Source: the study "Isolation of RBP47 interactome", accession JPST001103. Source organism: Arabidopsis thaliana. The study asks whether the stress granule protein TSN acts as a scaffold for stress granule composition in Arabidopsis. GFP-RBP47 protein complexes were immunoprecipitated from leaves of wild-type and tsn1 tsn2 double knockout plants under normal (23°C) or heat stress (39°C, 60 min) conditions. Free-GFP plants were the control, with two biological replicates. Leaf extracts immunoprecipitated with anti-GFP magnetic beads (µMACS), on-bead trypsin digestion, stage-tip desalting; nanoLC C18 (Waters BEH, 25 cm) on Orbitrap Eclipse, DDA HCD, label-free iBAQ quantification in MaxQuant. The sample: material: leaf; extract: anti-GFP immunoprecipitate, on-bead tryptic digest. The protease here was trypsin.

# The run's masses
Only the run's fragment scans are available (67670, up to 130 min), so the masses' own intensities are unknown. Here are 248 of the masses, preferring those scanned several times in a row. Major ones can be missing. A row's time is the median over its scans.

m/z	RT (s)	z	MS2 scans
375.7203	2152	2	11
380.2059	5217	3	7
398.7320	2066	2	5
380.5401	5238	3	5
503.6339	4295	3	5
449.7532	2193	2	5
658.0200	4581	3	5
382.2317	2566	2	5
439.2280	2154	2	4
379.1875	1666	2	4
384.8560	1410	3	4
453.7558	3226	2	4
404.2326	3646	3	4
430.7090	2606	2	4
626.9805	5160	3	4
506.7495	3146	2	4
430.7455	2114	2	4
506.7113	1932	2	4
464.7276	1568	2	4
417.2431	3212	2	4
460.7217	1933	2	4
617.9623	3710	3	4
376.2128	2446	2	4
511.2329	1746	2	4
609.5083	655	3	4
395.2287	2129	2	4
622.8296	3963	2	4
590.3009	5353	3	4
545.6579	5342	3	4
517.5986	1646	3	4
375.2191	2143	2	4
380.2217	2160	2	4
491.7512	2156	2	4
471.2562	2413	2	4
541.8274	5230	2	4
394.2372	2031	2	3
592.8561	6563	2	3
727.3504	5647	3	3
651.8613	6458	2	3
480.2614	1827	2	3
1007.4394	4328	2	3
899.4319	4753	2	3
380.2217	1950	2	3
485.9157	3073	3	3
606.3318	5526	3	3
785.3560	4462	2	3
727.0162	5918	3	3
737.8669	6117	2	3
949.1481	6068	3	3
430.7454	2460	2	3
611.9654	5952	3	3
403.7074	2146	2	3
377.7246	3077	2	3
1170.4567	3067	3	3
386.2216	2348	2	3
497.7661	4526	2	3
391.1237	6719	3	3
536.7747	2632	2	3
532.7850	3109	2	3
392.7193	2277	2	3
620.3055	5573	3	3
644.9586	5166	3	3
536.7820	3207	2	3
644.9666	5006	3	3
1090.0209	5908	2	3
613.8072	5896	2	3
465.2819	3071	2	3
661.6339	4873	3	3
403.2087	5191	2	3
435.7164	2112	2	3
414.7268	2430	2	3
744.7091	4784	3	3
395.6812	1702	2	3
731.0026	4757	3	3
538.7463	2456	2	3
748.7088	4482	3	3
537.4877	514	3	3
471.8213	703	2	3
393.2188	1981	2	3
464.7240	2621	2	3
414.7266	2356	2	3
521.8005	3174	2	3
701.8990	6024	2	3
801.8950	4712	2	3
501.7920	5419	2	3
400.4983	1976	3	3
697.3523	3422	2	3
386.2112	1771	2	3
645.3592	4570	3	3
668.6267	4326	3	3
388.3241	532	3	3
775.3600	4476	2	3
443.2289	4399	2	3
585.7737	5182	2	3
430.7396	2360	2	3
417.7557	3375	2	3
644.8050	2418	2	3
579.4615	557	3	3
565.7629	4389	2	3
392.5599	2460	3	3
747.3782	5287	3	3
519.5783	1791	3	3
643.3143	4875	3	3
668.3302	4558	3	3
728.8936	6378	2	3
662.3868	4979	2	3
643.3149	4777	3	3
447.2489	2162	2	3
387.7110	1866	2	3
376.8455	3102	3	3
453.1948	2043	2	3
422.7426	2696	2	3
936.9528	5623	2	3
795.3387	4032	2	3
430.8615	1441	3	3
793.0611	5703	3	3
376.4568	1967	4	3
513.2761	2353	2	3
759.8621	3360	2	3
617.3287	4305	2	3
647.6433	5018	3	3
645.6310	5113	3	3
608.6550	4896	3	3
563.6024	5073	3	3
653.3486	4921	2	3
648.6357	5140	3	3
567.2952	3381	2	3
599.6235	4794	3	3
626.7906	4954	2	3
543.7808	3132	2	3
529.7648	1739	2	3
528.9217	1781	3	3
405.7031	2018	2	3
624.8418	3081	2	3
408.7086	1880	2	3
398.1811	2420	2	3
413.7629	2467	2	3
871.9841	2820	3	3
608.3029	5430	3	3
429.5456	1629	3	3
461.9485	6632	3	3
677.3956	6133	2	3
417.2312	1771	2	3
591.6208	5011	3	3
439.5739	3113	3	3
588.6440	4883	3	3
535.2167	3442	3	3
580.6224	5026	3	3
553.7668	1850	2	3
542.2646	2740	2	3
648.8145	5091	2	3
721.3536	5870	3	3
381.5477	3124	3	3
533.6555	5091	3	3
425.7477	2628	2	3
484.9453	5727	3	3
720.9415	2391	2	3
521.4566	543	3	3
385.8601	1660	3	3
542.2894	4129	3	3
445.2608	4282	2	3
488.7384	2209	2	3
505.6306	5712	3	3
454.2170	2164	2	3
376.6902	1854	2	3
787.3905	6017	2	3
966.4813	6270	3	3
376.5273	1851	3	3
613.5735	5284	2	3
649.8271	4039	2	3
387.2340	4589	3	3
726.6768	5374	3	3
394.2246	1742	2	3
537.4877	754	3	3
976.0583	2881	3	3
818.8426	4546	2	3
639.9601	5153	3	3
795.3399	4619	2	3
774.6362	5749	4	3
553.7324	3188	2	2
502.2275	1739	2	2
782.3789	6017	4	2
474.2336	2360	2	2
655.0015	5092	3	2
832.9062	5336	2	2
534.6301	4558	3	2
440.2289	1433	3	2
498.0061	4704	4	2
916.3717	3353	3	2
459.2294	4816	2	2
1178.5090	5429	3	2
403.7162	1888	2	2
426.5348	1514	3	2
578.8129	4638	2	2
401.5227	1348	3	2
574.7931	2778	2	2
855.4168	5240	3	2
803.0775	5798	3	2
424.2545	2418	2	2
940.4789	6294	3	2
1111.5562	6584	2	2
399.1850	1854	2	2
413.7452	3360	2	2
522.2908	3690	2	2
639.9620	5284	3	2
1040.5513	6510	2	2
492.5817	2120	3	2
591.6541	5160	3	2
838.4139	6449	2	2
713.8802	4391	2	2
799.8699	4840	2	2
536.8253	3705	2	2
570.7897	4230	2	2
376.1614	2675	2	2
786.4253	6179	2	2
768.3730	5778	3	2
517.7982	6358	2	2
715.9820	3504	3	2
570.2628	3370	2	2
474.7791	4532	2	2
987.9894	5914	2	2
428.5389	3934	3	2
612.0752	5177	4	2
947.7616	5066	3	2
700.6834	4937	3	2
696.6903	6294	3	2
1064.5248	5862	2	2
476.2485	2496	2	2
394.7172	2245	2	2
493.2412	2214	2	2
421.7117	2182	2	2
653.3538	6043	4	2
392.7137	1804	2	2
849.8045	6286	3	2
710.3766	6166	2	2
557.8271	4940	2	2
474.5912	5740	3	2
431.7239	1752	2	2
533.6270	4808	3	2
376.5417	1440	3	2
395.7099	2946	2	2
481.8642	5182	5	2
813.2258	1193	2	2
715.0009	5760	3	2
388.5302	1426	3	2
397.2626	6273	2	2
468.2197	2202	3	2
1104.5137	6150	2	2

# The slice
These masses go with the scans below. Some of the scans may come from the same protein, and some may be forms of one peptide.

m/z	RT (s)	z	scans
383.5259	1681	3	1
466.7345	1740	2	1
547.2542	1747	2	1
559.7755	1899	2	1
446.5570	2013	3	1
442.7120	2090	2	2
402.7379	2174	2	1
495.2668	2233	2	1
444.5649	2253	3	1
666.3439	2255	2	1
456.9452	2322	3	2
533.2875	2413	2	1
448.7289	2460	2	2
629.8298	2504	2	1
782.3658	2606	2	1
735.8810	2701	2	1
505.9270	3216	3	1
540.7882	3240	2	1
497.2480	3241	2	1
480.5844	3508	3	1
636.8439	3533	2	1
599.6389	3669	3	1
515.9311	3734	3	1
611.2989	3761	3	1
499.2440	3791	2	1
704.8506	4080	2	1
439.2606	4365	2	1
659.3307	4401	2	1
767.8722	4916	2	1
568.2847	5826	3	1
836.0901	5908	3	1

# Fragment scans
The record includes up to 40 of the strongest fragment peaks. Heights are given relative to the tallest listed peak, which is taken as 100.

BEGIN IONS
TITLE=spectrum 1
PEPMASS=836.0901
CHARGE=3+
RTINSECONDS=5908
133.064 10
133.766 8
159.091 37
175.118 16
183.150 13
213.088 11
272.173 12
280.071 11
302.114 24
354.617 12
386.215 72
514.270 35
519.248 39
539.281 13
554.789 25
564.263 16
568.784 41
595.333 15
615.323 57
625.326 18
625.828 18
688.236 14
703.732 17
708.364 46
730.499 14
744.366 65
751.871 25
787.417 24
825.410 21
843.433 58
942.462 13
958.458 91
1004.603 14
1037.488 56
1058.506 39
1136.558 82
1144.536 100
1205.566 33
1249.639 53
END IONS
Ions assigned:
175.118 → y1 +R
386.215 → y3 +PN
514.270 → y4 +Q
615.323 → y5 +T
744.366 → y6 +E
843.433 → y7 +V
958.458 → y8 +D
1144.536 → y9 +W
942.462 → y16(2+)
825.410 → b8
1037.488 → b10 +PD
519.248 → b10(2+)
1136.558 → b11 +V
568.784 → b11(2+)
1249.639 → b12 +L
625.326 → b12(2+)
564.263 → y9-17(2+)
213.088 → int PD
302.114 → int WD
159.091 → immonium W
625.828 → b12(2+) iso1
Likeliest peptide: IVATHTDSPDVLIWDVETQPNR
Confidence in the match: 99%
Source protein: WD-40 repeat-containing protein MSI4 (MSI4, O22607)

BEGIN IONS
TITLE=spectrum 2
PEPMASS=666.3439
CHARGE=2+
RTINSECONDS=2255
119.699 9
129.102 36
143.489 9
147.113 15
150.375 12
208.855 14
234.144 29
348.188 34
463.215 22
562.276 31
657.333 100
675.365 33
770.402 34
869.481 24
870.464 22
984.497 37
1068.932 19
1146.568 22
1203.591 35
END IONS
Ions assigned:
147.113 → y1 +K
234.144 → y2 +S
348.188 → y3 +N
463.215 → y4 +D
562.276 → y5 +V
675.365 → y6 +I
1146.568 → y10
1203.591 → y11 +G
657.333 → b6
770.402 → b7 +I
869.481 → b8 +V
984.497 → b9 +D
129.102 → y1-18
870.464 → y8-18
Likeliest peptide: KGEENVIVDNSK
Confidence in the match: 99%
Source protein: Protein WVD2-like 4 (WDL4, Q9SJ62)

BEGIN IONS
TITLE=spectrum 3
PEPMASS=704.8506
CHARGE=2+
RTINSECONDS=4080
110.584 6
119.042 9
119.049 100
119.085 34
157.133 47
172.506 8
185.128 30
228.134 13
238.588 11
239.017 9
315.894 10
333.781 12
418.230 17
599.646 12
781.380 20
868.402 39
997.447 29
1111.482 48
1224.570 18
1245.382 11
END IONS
Ions assigned:
418.230 → y4
781.380 → y7 +SEF
868.402 → y8 +S
997.447 → y9 +E
1111.482 → y10 +N
1224.570 → y11 +L
185.128 → b2 +AI
157.133 → a2
228.134 → int LN
Likeliest peptide: AILNESSEFVGDK
Confidence in the match: 99%
Source protein: Triosephosphate isomerase, cytosolic (CTIMC, P48491)

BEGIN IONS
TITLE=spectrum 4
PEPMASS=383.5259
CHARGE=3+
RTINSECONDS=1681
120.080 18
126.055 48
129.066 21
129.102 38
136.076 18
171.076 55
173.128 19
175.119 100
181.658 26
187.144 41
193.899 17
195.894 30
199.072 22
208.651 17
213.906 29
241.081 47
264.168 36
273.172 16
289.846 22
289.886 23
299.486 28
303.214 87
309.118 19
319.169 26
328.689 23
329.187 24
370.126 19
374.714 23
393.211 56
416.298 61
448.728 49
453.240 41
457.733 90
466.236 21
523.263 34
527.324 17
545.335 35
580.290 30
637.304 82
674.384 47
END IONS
Ions assigned:
175.119 → y1 +R
303.214 → y2 +K
416.298 → y3 +I
208.651 → y3(2+)
545.335 → y4 +E
273.172 → y4(2+)
674.384 → y5 +E
527.324 → y4-18
264.168 → y4-18(2+)
328.689 → y5-18(2+)
329.187 → y5-17(2+)
393.211 → y6-18(2+)
457.733 → y7-17(2+)
199.072 → b2-18
Likeliest peptide: ESQEEEIKR as its M+1 isotope
Confidence in the match: 99%
Source protein: Protein WVD2-like 4 (WDL4, Q9SJ62)

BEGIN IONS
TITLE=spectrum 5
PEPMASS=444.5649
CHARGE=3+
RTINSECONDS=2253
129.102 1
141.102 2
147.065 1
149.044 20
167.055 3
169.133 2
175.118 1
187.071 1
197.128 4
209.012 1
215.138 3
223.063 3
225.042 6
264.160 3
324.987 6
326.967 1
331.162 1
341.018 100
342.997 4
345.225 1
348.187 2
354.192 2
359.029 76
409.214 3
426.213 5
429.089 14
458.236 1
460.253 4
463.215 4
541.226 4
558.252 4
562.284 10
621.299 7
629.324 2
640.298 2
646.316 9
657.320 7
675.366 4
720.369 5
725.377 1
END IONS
Same neutral mass as scan 2, in a different charge state and at about the same time. Shared peaks include that scan's b6, y3, y4, y5 and y6.
Ions assigned:
348.187 → y3 +NSK
463.215 → y4 +D
562.284 → y5 +V
675.366 → y6 +I
558.252 → b5
657.320 → b6 +V
129.102 → y1-18
331.162 → y3-17
541.226 → b5-17
640.298 → b6-17
629.324 → a6
Likeliest peptide: KGEENVIVDNSK
Confidence in the match: 90%
Source protein: Protein WVD2-like 4 (WDL4, Q9SJ62)

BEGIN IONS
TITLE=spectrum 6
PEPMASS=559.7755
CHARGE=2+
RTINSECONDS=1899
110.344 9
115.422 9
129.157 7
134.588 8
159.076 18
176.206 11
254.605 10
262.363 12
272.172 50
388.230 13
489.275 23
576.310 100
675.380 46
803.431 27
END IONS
Ions assigned:
388.230 → y3 +VNR
489.275 → y4 +T
576.310 → y5 +S
675.380 → y6 +V
803.431 → y7 +Q
159.076 → a2
Likeliest peptide: GEEQVSTVNR
Confidence in the match: 99%
Source protein: Ribosomal RNA processing protein 1 homolog (AXX17_At5g20560, A0A178U9N3)

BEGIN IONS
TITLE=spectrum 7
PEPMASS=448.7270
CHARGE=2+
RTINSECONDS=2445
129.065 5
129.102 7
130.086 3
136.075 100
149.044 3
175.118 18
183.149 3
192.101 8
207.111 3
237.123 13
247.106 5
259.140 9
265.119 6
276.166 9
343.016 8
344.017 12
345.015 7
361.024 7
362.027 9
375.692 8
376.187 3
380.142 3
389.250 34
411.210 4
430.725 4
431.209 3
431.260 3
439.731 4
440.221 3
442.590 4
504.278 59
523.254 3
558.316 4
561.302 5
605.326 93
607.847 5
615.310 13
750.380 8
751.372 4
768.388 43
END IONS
Ions assigned:
175.118 → y1 +R
276.166 → y2 +T
389.250 → y3 +I
504.278 → y4 +D
605.326 → y5 +T
768.388 → y6 +Y
129.065 → b2 +GA
259.140 → y2-17
750.380 → y6-18
375.692 → y6-18(2+)
376.187 → y6-17(2+)
411.210 → y7-18(2+)
237.123 → int YT-28
247.106 → int YT-18
265.119 → int YT
380.142 → int YTD
136.075 → immonium Y
Likeliest peptide: GAYTDITR
Confidence in the match: 99%
Source protein: Protein WVD2-like 4 (WDL4, Q9SJ62)

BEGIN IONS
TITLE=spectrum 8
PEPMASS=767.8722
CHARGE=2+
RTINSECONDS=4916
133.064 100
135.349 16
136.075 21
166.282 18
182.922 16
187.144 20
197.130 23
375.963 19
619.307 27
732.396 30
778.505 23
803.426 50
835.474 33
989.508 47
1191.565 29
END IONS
Ions assigned:
619.307 → y5
732.396 → y6 +L
803.426 → y7 +A
989.508 → y8 +W
1191.565 → y10 +SD
197.130 → b2-18
187.144 → a2
Likeliest peptide: ITESDWALTDVER
Confidence in the match: 90%
Source protein: Sister chromatid cohesion protein PDS5 homolog A (PDS5A, B6EUB3)

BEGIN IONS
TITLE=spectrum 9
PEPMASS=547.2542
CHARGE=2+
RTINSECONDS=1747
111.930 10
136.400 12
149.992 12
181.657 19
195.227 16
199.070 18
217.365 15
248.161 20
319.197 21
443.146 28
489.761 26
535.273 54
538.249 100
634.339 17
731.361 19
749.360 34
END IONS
Ions assigned:
248.161 → y2 +TK
319.197 → y3 +A
535.273 → y5 +TD
634.339 → y6 +V
749.360 → y7 +D
731.361 → y7-18
199.070 → b2-17
443.146 → b4-17
538.249 → precursor-18(2+)
Likeliest peptide: QSEDVTDATK
Confidence in the match: 99%
Source protein: Sister chromatid cohesion protein PDS5 homolog A (PDS5A, B6EUB3)

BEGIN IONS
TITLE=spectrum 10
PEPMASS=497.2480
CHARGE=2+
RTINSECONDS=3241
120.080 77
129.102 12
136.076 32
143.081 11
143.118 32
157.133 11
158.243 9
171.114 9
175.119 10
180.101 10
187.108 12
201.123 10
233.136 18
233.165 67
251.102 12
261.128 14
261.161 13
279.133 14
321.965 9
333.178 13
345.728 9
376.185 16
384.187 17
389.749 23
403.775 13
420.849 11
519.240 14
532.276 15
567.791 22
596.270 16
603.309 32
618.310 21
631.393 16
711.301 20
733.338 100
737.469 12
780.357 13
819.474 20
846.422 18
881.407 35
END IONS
Ions assigned:
519.240 → y4
846.422 → y7 +LVD
261.161 → b2 +FL
733.338 → b6
129.102 → y1-18
233.165 → a2
120.080 → immonium F
Likeliest peptide: FLVDEENK
Confidence in the match: 85%
Alternatives: FLDVEENK (confidence 5%)
Source protein: Putative F-box protein At3g25460 (At3g25460, Q9LSV6) (or a close relative)

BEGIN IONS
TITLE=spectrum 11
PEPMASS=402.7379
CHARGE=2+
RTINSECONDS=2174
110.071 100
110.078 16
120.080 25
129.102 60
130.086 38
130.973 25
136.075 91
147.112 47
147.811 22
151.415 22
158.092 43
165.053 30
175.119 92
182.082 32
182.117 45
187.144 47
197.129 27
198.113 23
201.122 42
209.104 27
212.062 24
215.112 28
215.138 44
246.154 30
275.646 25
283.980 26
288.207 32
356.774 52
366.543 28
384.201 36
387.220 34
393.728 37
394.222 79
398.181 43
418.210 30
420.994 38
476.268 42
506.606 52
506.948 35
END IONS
Ions assigned: -
Likeliest peptide: unidentified

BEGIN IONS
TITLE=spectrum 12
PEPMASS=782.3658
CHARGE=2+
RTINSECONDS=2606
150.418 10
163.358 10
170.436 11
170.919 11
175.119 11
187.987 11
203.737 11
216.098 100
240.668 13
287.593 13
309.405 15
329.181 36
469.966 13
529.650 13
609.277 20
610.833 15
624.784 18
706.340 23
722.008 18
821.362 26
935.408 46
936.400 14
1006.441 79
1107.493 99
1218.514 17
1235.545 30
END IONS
Ions assigned:
175.119 → y1 +R
706.340 → y6
821.362 → y7 +D
935.408 → y8 +N
1006.441 → y9 +A
1107.493 → y10 +T
1235.545 → y11 +Q
216.098 → b2 +TN
329.181 → b3 +I
1218.514 → y11-17
609.277 → y11-18(2+)
Likeliest peptide: TNIQTANDDESLSR
Confidence in the match: 99%
Source protein: AP-3 complex subunit delta (DELTA-ADR, Q9C744)

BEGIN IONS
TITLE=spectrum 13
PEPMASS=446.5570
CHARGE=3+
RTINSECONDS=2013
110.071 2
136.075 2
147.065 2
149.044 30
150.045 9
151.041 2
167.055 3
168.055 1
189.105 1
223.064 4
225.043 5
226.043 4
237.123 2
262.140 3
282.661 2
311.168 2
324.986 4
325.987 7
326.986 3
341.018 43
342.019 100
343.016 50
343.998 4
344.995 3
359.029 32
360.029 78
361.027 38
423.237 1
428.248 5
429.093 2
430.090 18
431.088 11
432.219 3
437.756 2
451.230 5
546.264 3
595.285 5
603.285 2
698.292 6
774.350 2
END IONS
Ions assigned:
432.219 → y6
546.264 → y8 +GG
603.285 → y9 +G
774.350 → y12 +GGG
451.230 → b4
282.661 → b5(2+) +L
311.168 → b6(2+) +G
423.237 → a4
110.071 → immonium H
Likeliest peptide: HAEILGGGGGGGGGGGK
Confidence in the match: 90%
Source protein: Heavy metal-associated isoprenylated plant protein 34 (HIPP34, Q0WV37)

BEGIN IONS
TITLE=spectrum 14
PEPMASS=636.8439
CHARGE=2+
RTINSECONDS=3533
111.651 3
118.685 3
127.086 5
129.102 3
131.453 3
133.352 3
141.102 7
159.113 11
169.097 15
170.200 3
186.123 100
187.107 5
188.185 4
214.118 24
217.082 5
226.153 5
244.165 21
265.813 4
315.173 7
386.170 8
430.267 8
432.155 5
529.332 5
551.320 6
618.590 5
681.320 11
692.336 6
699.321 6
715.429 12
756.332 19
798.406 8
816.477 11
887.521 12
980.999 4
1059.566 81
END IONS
Ions assigned:
244.165 → y2 +PK
430.267 → y4 +SV
529.332 → y5 +V
715.429 → y7 +SV
816.477 → y8 +T
887.521 → y9 +A
1059.566 → y11 +GD
214.118 → b2 +NV
386.170 → b4 +GD
129.102 → y1-18
226.153 → y2-18
186.123 → a2
159.113 → int SV-28
169.097 → int SV-18
187.107 → int SV
Likeliest peptide: NVGDATSVVSVPK
Confidence in the match: 99%
Source protein: Sister chromatid cohesion protein PDS5 homolog A (PDS5A, B6EUB3)

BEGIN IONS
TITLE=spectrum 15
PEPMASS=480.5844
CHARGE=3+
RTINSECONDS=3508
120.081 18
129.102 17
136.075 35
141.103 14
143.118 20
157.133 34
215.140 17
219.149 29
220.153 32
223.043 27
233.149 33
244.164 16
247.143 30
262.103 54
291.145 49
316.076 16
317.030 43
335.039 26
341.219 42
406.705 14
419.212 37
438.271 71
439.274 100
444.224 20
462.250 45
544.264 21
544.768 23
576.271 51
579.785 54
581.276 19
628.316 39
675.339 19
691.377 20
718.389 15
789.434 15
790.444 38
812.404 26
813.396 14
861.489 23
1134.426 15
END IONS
Ions assigned:
576.271 → y5
675.339 → y6 +V
812.404 → y7 +H
406.705 → y7(2+)
544.264 → y10(2+) +AGF
579.785 → y11(2+) +A
628.316 → y12(2+) +P
419.212 → y12(3+)
157.133 → a2
444.224 → int PAAGF
120.081 → immonium F
544.768 → y10(2+) iso1
Likeliest peptide: AIPAAGFHVTEGNR
Confidence in the match: 90%
Source protein: hypothetical protein (AT9943_LOCUS16530, A0A7G2F229)

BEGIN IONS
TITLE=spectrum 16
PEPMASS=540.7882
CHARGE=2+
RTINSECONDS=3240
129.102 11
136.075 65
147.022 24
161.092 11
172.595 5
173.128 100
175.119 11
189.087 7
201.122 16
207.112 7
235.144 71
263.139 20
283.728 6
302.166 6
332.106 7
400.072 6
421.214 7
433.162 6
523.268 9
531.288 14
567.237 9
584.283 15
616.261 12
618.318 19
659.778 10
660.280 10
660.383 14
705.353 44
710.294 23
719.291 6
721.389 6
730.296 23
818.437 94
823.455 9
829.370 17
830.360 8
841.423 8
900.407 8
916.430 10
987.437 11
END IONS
Ions assigned:
175.119 → y1 +R
531.288 → y5
618.318 → y6 +S
705.353 → y7 +S
818.437 → y8 +L
263.139 → b2 +YV
235.144 → a2
173.128 → int LS-28
201.122 → int LS
136.075 → immonium Y
Likeliest peptide: YVLSSAVGER
Confidence in the match: 99%
Source protein: Small-subunit processome Utp12 domain-containing protein (AXX17_At5g10940, A0A178UCI2)

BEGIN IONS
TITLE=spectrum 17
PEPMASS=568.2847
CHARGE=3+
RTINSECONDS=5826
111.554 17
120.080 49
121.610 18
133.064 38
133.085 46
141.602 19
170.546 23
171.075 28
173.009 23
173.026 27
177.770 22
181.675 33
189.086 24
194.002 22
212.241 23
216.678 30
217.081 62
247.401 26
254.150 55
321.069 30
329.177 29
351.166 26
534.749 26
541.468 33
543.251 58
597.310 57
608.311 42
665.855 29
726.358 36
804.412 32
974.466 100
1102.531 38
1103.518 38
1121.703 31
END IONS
Ions assigned:
597.310 → y5
726.358 → y6 +E
974.466 → y8 +TF
1102.531 → y9 +Q
608.311 → y10(2+) +L
217.081 → b2 +TD
543.251 → y9-17(2+)
189.086 → a2
120.080 → immonium F
Likeliest peptide: TDGTLLQTFEGHLDR
Confidence in the match: 90%
Source protein: U4/U6 small nuclear ribonucleoprotein PRP4-like protein (LIS, O22212)

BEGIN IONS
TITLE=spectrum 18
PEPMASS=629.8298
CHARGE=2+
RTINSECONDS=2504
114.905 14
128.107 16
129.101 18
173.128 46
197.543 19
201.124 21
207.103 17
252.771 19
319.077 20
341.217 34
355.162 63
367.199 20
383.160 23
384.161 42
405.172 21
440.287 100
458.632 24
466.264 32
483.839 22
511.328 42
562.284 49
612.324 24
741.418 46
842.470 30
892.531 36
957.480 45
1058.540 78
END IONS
Ions assigned:
440.287 → y4
511.328 → y5 +A
741.418 → y7 +TE
842.470 → y8 +T
957.480 → y9 +D
1058.540 → y10 +T
201.124 → b2 +VT
173.128 → a2
Likeliest peptide: VTTDTTEAPPVK
Confidence in the match: 99%
Source protein: Ferredoxin--NADP reductase, leaf isozyme 1, chloroplastic (LFNR1, Q9FKW6)

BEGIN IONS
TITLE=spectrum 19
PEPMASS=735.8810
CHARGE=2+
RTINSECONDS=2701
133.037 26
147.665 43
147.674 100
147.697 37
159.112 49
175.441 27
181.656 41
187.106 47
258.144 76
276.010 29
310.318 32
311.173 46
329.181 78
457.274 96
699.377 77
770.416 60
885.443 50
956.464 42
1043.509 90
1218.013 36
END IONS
Ions assigned:
457.274 → y5
699.377 → y9
770.416 → y10 +A
885.443 → y11 +D
956.464 → y12 +A
1043.509 → y13 +S
187.106 → b2 +SV
258.144 → b3 +A
329.181 → b4 +A
311.173 → b4-18
159.112 → a2
Likeliest peptide: SVAAVSADAGGGAPAAAK
Confidence in the match: 99%
Source protein: Large ribosomal subunit protein uL10y (RPP0B, Q42112)

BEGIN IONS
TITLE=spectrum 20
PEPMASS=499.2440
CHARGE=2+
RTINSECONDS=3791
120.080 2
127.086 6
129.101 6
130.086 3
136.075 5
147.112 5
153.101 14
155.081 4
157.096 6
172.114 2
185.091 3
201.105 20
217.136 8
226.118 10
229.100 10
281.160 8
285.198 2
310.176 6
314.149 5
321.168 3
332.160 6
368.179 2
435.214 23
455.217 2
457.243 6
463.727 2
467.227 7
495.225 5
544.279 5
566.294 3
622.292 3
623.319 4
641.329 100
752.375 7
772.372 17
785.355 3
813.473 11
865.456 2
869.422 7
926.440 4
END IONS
Ions assigned:
147.112 → y1 +K
310.176 → y2 +Y
457.243 → y3 +F
544.279 → y4 +S
641.329 → y5 +P
321.168 → y5(2+)
772.372 → y6 +M
869.422 → y7 +P
435.214 → y7(2+)
926.440 → y8 +G
463.727 → y8(2+)
226.118 → b3 +AGP
129.101 → y1-18
130.086 → y1-17
623.319 → y5-18
455.217 → y8-17(2+)
127.086 → int GP-28
155.081 → int GP
157.096 → int PS-28
185.091 → int PS
201.105 → int PM-28
229.100 → int PM
314.149 → int PSF-18
332.160 → int PSF
495.225 → int PSFY
120.080 → immonium F
136.075 → immonium Y
Likeliest peptide: AGPMPSFYK
Confidence in the match: 99%
Source protein: Protein WVD2-like 4 (WDL4, Q9SJ62)

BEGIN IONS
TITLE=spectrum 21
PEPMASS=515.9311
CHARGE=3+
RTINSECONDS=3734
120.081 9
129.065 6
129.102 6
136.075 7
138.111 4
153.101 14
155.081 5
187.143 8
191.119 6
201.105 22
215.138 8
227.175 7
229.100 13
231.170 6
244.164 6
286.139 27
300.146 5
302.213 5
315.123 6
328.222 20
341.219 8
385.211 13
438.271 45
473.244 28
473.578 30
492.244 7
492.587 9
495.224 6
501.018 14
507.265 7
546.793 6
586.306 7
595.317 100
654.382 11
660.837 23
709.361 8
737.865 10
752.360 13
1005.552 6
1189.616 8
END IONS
Compared with scan 20, this peptide measures about 548.30 Da heavier. Shifted by that mass, divided by the ion's charge: scan 20's y3 to 1005.552 (y8 here), y5 to 1189.616 (y10 here), y5(2+) to 595.317 (y10(2+) here), y7(2+) to 709.361 (y12(2+) here), y8(2+) to 737.865 (y13(2+) here).
Ions assigned:
244.164 → y2 +PK
341.219 → y3 +P
438.271 → y4 +P
1005.552 → y8
546.793 → y9(2+) +S
1189.616 → y10 +P
595.317 → y10(2+)
660.837 → y11(2+) +M
709.361 → y12(2+) +P
473.244 → y12(3+)
737.865 → y13(2+) +G
129.065 → b2 +AG
129.102 → y1-18
586.306 → y10-18(2+)
155.081 → int GP
201.105 → int PM-28
229.100 → int PM
495.224 → int PSFY
752.360 → int PSFYKE
120.081 → immonium F
136.075 → immonium Y
473.578 → y12(3+) iso1
Likeliest peptide: AGPMPSFYKEPPPK
Confidence in the match: 99%
Source protein: Protein WVD2-like 4 (WDL4, Q9SJ62)

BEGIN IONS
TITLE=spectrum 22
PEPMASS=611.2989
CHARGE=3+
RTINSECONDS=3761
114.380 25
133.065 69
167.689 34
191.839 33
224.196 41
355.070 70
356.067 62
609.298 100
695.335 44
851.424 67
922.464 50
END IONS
Ions assigned:
609.298 → y5
851.424 → y7 +EL
922.464 → y8 +A
695.335 → b6
Likeliest peptide: HLVDETSQAELSFNNK
Confidence in the match: 90%
Source protein: LOW protein: zinc finger CCCH domain protein (MYN8.5, Q9LV05)

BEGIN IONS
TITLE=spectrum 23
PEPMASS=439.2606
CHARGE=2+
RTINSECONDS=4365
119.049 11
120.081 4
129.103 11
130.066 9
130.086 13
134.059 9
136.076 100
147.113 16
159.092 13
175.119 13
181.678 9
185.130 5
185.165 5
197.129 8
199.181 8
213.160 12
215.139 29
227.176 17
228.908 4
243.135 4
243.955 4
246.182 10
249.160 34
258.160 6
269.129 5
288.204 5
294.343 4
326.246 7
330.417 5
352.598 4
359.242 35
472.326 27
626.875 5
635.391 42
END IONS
Ions assigned:
175.119 → y1 +R
288.204 → y2 +L
359.242 → y3 +A
472.326 → y4 +I
635.391 → y5 +Y
243.135 → b2 +EI
215.139 → a2
185.130 → int IA
136.076 → immonium Y
Likeliest peptide: EIYIALR
Confidence in the match: 95%
Source protein: Phospholipase A1-IIdelta (At2g42690, Q9SJI7)

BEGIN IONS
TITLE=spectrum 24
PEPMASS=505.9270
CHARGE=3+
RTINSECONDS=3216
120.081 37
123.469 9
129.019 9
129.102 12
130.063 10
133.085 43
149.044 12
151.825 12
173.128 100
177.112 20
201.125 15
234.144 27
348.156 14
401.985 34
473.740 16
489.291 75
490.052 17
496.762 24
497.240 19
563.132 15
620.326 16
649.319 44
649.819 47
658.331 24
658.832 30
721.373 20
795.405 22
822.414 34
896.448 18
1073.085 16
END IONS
Ions assigned:
234.144 → y2 +SK
620.326 → y6
721.373 → y7 +T
822.414 → y8 +T
658.331 → y12(2+)
201.125 → b2 +SI
795.405 → b7
896.448 → b8 +T
129.102 → y1-18
649.319 → y12-18(2+)
649.819 → y12-17(2+)
496.762 → b9-17(2+)
173.128 → a2
658.832 → y12(2+) iso1
Likeliest peptide: SIQDHITTIGTDSK
Confidence in the match: 90%
Source protein: WD-40 repeat-containing protein MSI4 (MSI4, O22607)

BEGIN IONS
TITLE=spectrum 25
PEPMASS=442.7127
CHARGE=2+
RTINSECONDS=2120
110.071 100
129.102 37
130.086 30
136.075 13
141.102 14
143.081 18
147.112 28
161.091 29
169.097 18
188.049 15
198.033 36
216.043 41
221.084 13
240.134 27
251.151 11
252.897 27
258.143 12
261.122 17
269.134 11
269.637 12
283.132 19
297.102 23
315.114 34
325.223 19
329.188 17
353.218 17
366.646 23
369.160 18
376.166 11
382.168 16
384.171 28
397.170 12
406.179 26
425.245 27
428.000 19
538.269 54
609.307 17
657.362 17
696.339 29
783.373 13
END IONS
Ions assigned:
147.112 → y1 +K
538.269 → y4 +PYM
269.637 → y4(2+)
609.307 → y5 +A
696.339 → y6 +S
783.373 → y7 +S
129.102 → y1-18
130.086 → y1-17
261.122 → y2-17
161.091 → a2
136.075 → immonium Y
Likeliest peptide: TSSAPYMK
Confidence in the match: 99%
Source protein: Protein transport protein SEC31 homolog B (SEC31B, Q8L611)

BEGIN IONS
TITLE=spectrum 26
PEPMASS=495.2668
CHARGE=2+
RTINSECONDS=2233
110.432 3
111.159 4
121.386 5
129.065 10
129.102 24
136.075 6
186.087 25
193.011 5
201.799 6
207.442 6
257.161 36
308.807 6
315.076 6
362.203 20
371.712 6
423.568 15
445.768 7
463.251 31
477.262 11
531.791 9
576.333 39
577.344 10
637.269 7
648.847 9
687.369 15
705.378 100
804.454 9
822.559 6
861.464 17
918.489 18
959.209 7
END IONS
Ions assigned:
362.203 → y3 +SQK
463.251 → y4 +T
576.333 → y5 +L
705.378 → y6 +E
804.454 → y7 +V
861.464 → y8 +G
918.489 → y9 +G
129.065 → b2 +AG
186.087 → b3 +G
129.102 → y1-18
257.161 → y2-18
687.369 → y6-18
Likeliest peptide: AGGVELTSQK
Confidence in the match: 99%
Source protein: Pectinesterase/pectinesterase inhibitor 3 (PME3, O49006)

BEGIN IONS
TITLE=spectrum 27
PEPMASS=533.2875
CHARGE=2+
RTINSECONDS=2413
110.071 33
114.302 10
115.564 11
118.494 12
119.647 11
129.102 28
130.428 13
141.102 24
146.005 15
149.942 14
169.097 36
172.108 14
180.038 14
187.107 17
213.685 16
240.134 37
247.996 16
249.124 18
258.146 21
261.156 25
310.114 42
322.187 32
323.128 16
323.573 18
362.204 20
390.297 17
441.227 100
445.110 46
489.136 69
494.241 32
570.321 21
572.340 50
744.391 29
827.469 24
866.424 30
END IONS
Ions assigned:
261.156 → y2 +NK
362.204 → y3 +T
572.340 → y5 +PL
744.391 → y7 +GD
441.227 → y8(2+) +H
322.187 → b3 +AIH
494.241 → b5 +GD
129.102 → y1-18
310.114 → int HGD
110.071 → immonium H
Likeliest peptide: AIHGDPLTNK
Confidence in the match: 99%
Source protein: At1g08580 (At1g08580, Q9FRS7)

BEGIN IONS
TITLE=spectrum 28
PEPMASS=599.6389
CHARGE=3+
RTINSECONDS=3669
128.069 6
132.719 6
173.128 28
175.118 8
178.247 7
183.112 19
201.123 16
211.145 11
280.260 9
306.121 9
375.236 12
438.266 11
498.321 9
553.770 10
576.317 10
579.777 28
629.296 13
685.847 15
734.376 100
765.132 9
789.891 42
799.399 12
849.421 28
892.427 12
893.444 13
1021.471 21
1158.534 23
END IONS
Ions assigned:
175.118 → y1 +R
375.236 → y3 +IS
892.427 → y8
1021.471 → y9 +E
1158.534 → y10 +H
579.777 → y10(2+)
629.296 → y11(2+) +V
685.847 → y12(2+) +L
734.376 → y13(2+) +P
849.421 → y15(2+) +TE
201.123 → b2 +VT
789.891 → y14-18(2+)
183.112 → b2-18
173.128 → a2
211.145 → int PL
Likeliest peptide: VTEPLVHESDESVISR
Confidence in the match: 99%
Source protein: LOW protein: zinc finger CCCH domain protein (MYN8.5, Q9LV05)

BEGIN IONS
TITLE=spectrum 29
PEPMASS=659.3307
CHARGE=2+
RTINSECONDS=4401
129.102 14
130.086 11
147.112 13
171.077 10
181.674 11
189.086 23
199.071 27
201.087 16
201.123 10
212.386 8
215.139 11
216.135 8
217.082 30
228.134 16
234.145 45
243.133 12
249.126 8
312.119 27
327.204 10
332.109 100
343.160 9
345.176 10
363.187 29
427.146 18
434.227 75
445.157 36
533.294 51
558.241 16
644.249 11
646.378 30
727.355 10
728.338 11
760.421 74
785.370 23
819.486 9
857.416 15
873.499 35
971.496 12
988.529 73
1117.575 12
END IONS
Ions assigned:
147.112 → y1 +K
234.145 → y2 +S
363.187 → y3 +E
434.227 → y4 +A
533.294 → y5 +V
646.378 → y6 +I
760.421 → y7 +N
873.499 → y8 +L
988.529 → y9 +D
1117.575 → y10 +E
201.087 → b2 +[Acetyl]-AS
445.157 → b4 +ED
558.241 → b5 +L
785.370 → b7 +NI
129.102 → y1-18
130.086 → y1-17
216.135 → y2-18
345.176 → y3-18
971.496 → y9-17
312.119 → b3-18
427.146 → b4-18
189.086 → int SE-28
199.071 → int SE-18
217.082 → int SE
228.134 → int LN
327.204 → int NIV
332.109 → int SED
343.160 → int DLN
Likeliest peptide: [Acetyl]-ASEDLNIVAESK
Confidence in the match: 99%
Source protein: Protein WVD2-like 4 (WDL4, Q9SJ62)

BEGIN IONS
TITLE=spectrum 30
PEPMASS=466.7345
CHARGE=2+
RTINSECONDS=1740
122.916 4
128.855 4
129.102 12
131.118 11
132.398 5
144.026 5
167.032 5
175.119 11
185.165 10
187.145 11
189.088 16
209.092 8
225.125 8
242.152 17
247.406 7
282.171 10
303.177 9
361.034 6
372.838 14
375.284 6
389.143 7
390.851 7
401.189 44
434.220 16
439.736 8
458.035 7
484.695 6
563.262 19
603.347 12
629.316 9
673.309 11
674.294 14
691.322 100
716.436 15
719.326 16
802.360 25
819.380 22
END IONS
Ions assigned:
175.119 → y1 +R
303.177 → y2 +Q
434.220 → y3 +M
563.262 → y4 +E
691.322 → y5 +Q
819.380 → y6 +Q
242.152 → b2 +IQ
673.309 → y5-18
674.294 → y5-17
802.360 → y6-17
401.189 → y6-18(2+)
225.125 → b2-17
Likeliest peptide: IQQEMQR
Confidence in the match: 99%
Source protein: Sister chromatid cohesion protein PDS5 homolog A (PDS5A, B6EUB3)

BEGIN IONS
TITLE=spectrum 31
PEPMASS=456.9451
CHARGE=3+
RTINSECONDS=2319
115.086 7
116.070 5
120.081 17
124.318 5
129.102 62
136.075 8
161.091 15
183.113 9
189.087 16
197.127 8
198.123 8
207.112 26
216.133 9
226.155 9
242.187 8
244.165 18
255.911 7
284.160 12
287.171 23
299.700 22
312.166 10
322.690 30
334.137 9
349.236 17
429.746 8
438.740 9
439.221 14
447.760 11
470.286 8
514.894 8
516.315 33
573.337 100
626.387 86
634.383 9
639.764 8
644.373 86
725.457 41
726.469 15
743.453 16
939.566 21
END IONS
Ions assigned:
244.165 → y2 +PK
516.315 → y5 +GSK
573.337 → y6 +G
287.171 → y6(2+)
644.373 → y7 +A
322.690 → y7(2+)
939.566 → y10 +PVV
470.286 → y10(2+)
189.087 → b2 +TS
626.387 → b6
725.457 → b7 +V
129.102 → y1-18
226.155 → y2-18
284.160 → b3-18
161.091 → a2
197.127 → int PV
198.123 → int SK-18
216.133 → int SK
242.187 → int LK
Likeliest peptide: TSLKPVVAGGSKPK
Confidence in the match: 99%
Source protein: Protein WVD2-like 4 (WDL4, Q9SJ62)

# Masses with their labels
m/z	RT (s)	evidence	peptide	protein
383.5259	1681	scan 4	ESQEEEIKR as its M+1 isotope	WDL4
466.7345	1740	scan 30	IQQEMQR	PDS5A
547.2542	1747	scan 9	QSEDVTDATK	PDS5A
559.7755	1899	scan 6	GEEQVSTVNR	Ribosomal RNA processing protein 1 homolog (A0A178U9N3)
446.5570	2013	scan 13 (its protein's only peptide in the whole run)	HAEILGGGGGGGGGGGK	HIPP34 (rests on one peptide)
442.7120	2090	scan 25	TSSAPYMK	SEC31B
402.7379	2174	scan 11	no label	-
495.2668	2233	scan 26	AGGVELTSQK	PME3
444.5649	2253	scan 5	KGEENVIVDNSK	WDL4
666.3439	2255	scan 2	KGEENVIVDNSK	WDL4
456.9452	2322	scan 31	TSLKPVVAGGSKPK	WDL4
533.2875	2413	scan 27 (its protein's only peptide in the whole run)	AIHGDPLTNK	At1g08580 (Q9FRS7) (rests on one peptide)
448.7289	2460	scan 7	GAYTDITR	WDL4
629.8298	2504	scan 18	VTTDTTEAPPVK	LFNR1
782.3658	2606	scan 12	TNIQTANDDESLSR	DELTA-ADR
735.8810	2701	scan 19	SVAAVSADAGGGAPAAAK	RPP0B
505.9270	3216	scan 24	SIQDHITTIGTDSK	MSI4
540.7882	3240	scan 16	YVLSSAVGER	Small-subunit processome Utp12 domain-containing protein (A0A178UCI2)
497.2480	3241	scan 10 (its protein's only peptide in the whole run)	FLVDEENK	At3g25460 (or a close relative) (rests on one peptide)
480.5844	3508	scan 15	AIPAAGFHVTEGNR	hypothetical protein (A0A7G2F229)
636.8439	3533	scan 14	NVGDATSVVSVPK	PDS5A
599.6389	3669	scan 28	VTEPLVHESDESVISR	MYN8.5
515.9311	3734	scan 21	AGPMPSFYKEPPPK	WDL4
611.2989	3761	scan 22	HLVDETSQAELSFNNK	MYN8.5
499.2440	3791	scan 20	AGPMPSFYK	WDL4
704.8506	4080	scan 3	AILNESSEFVGDK	CTIMC
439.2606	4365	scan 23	EIYIALR	At2g42690
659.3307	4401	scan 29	[Acetyl]-ASEDLNIVAESK	WDL4
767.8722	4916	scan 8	ITESDWALTDVER	PDS5A
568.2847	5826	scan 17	TDGTLLQTFEGHLDR	LIS
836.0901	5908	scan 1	IVATHTDSPDVLIWDVETQPNR	MSI4

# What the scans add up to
- Scans 1 and 24: 2 peptides of WD-40 repeat-containing protein MSI4 (MSI4, O22607). These scans cover residues 179-200 and 248-261 of its 507 residues.
- Scans 2, 4, 5, 7, 20, 21, 29 and 31: 7 peptides of Protein WVD2-like 4 (WDL4, Q9SJ62). These scans cover residues 2-25, 103-110, 120-133, 284-292 and 301-314 of its 432 residues.
- Scans 8, 9, 14 and 30: 4 peptides of Sister chromatid cohesion protein PDS5 homolog A (PDS5A, B6EUB3). These scans cover residues 496-502, 1036-1045, 1229-1241 and 1313-1325 of its 1605 residues.
- Scans 22 and 28: 2 peptides of LOW protein: zinc finger CCCH domain protein (MYN8.5, Q9LV05). These scans cover residues 574-589 and 1157-1172 of its 1181 residues.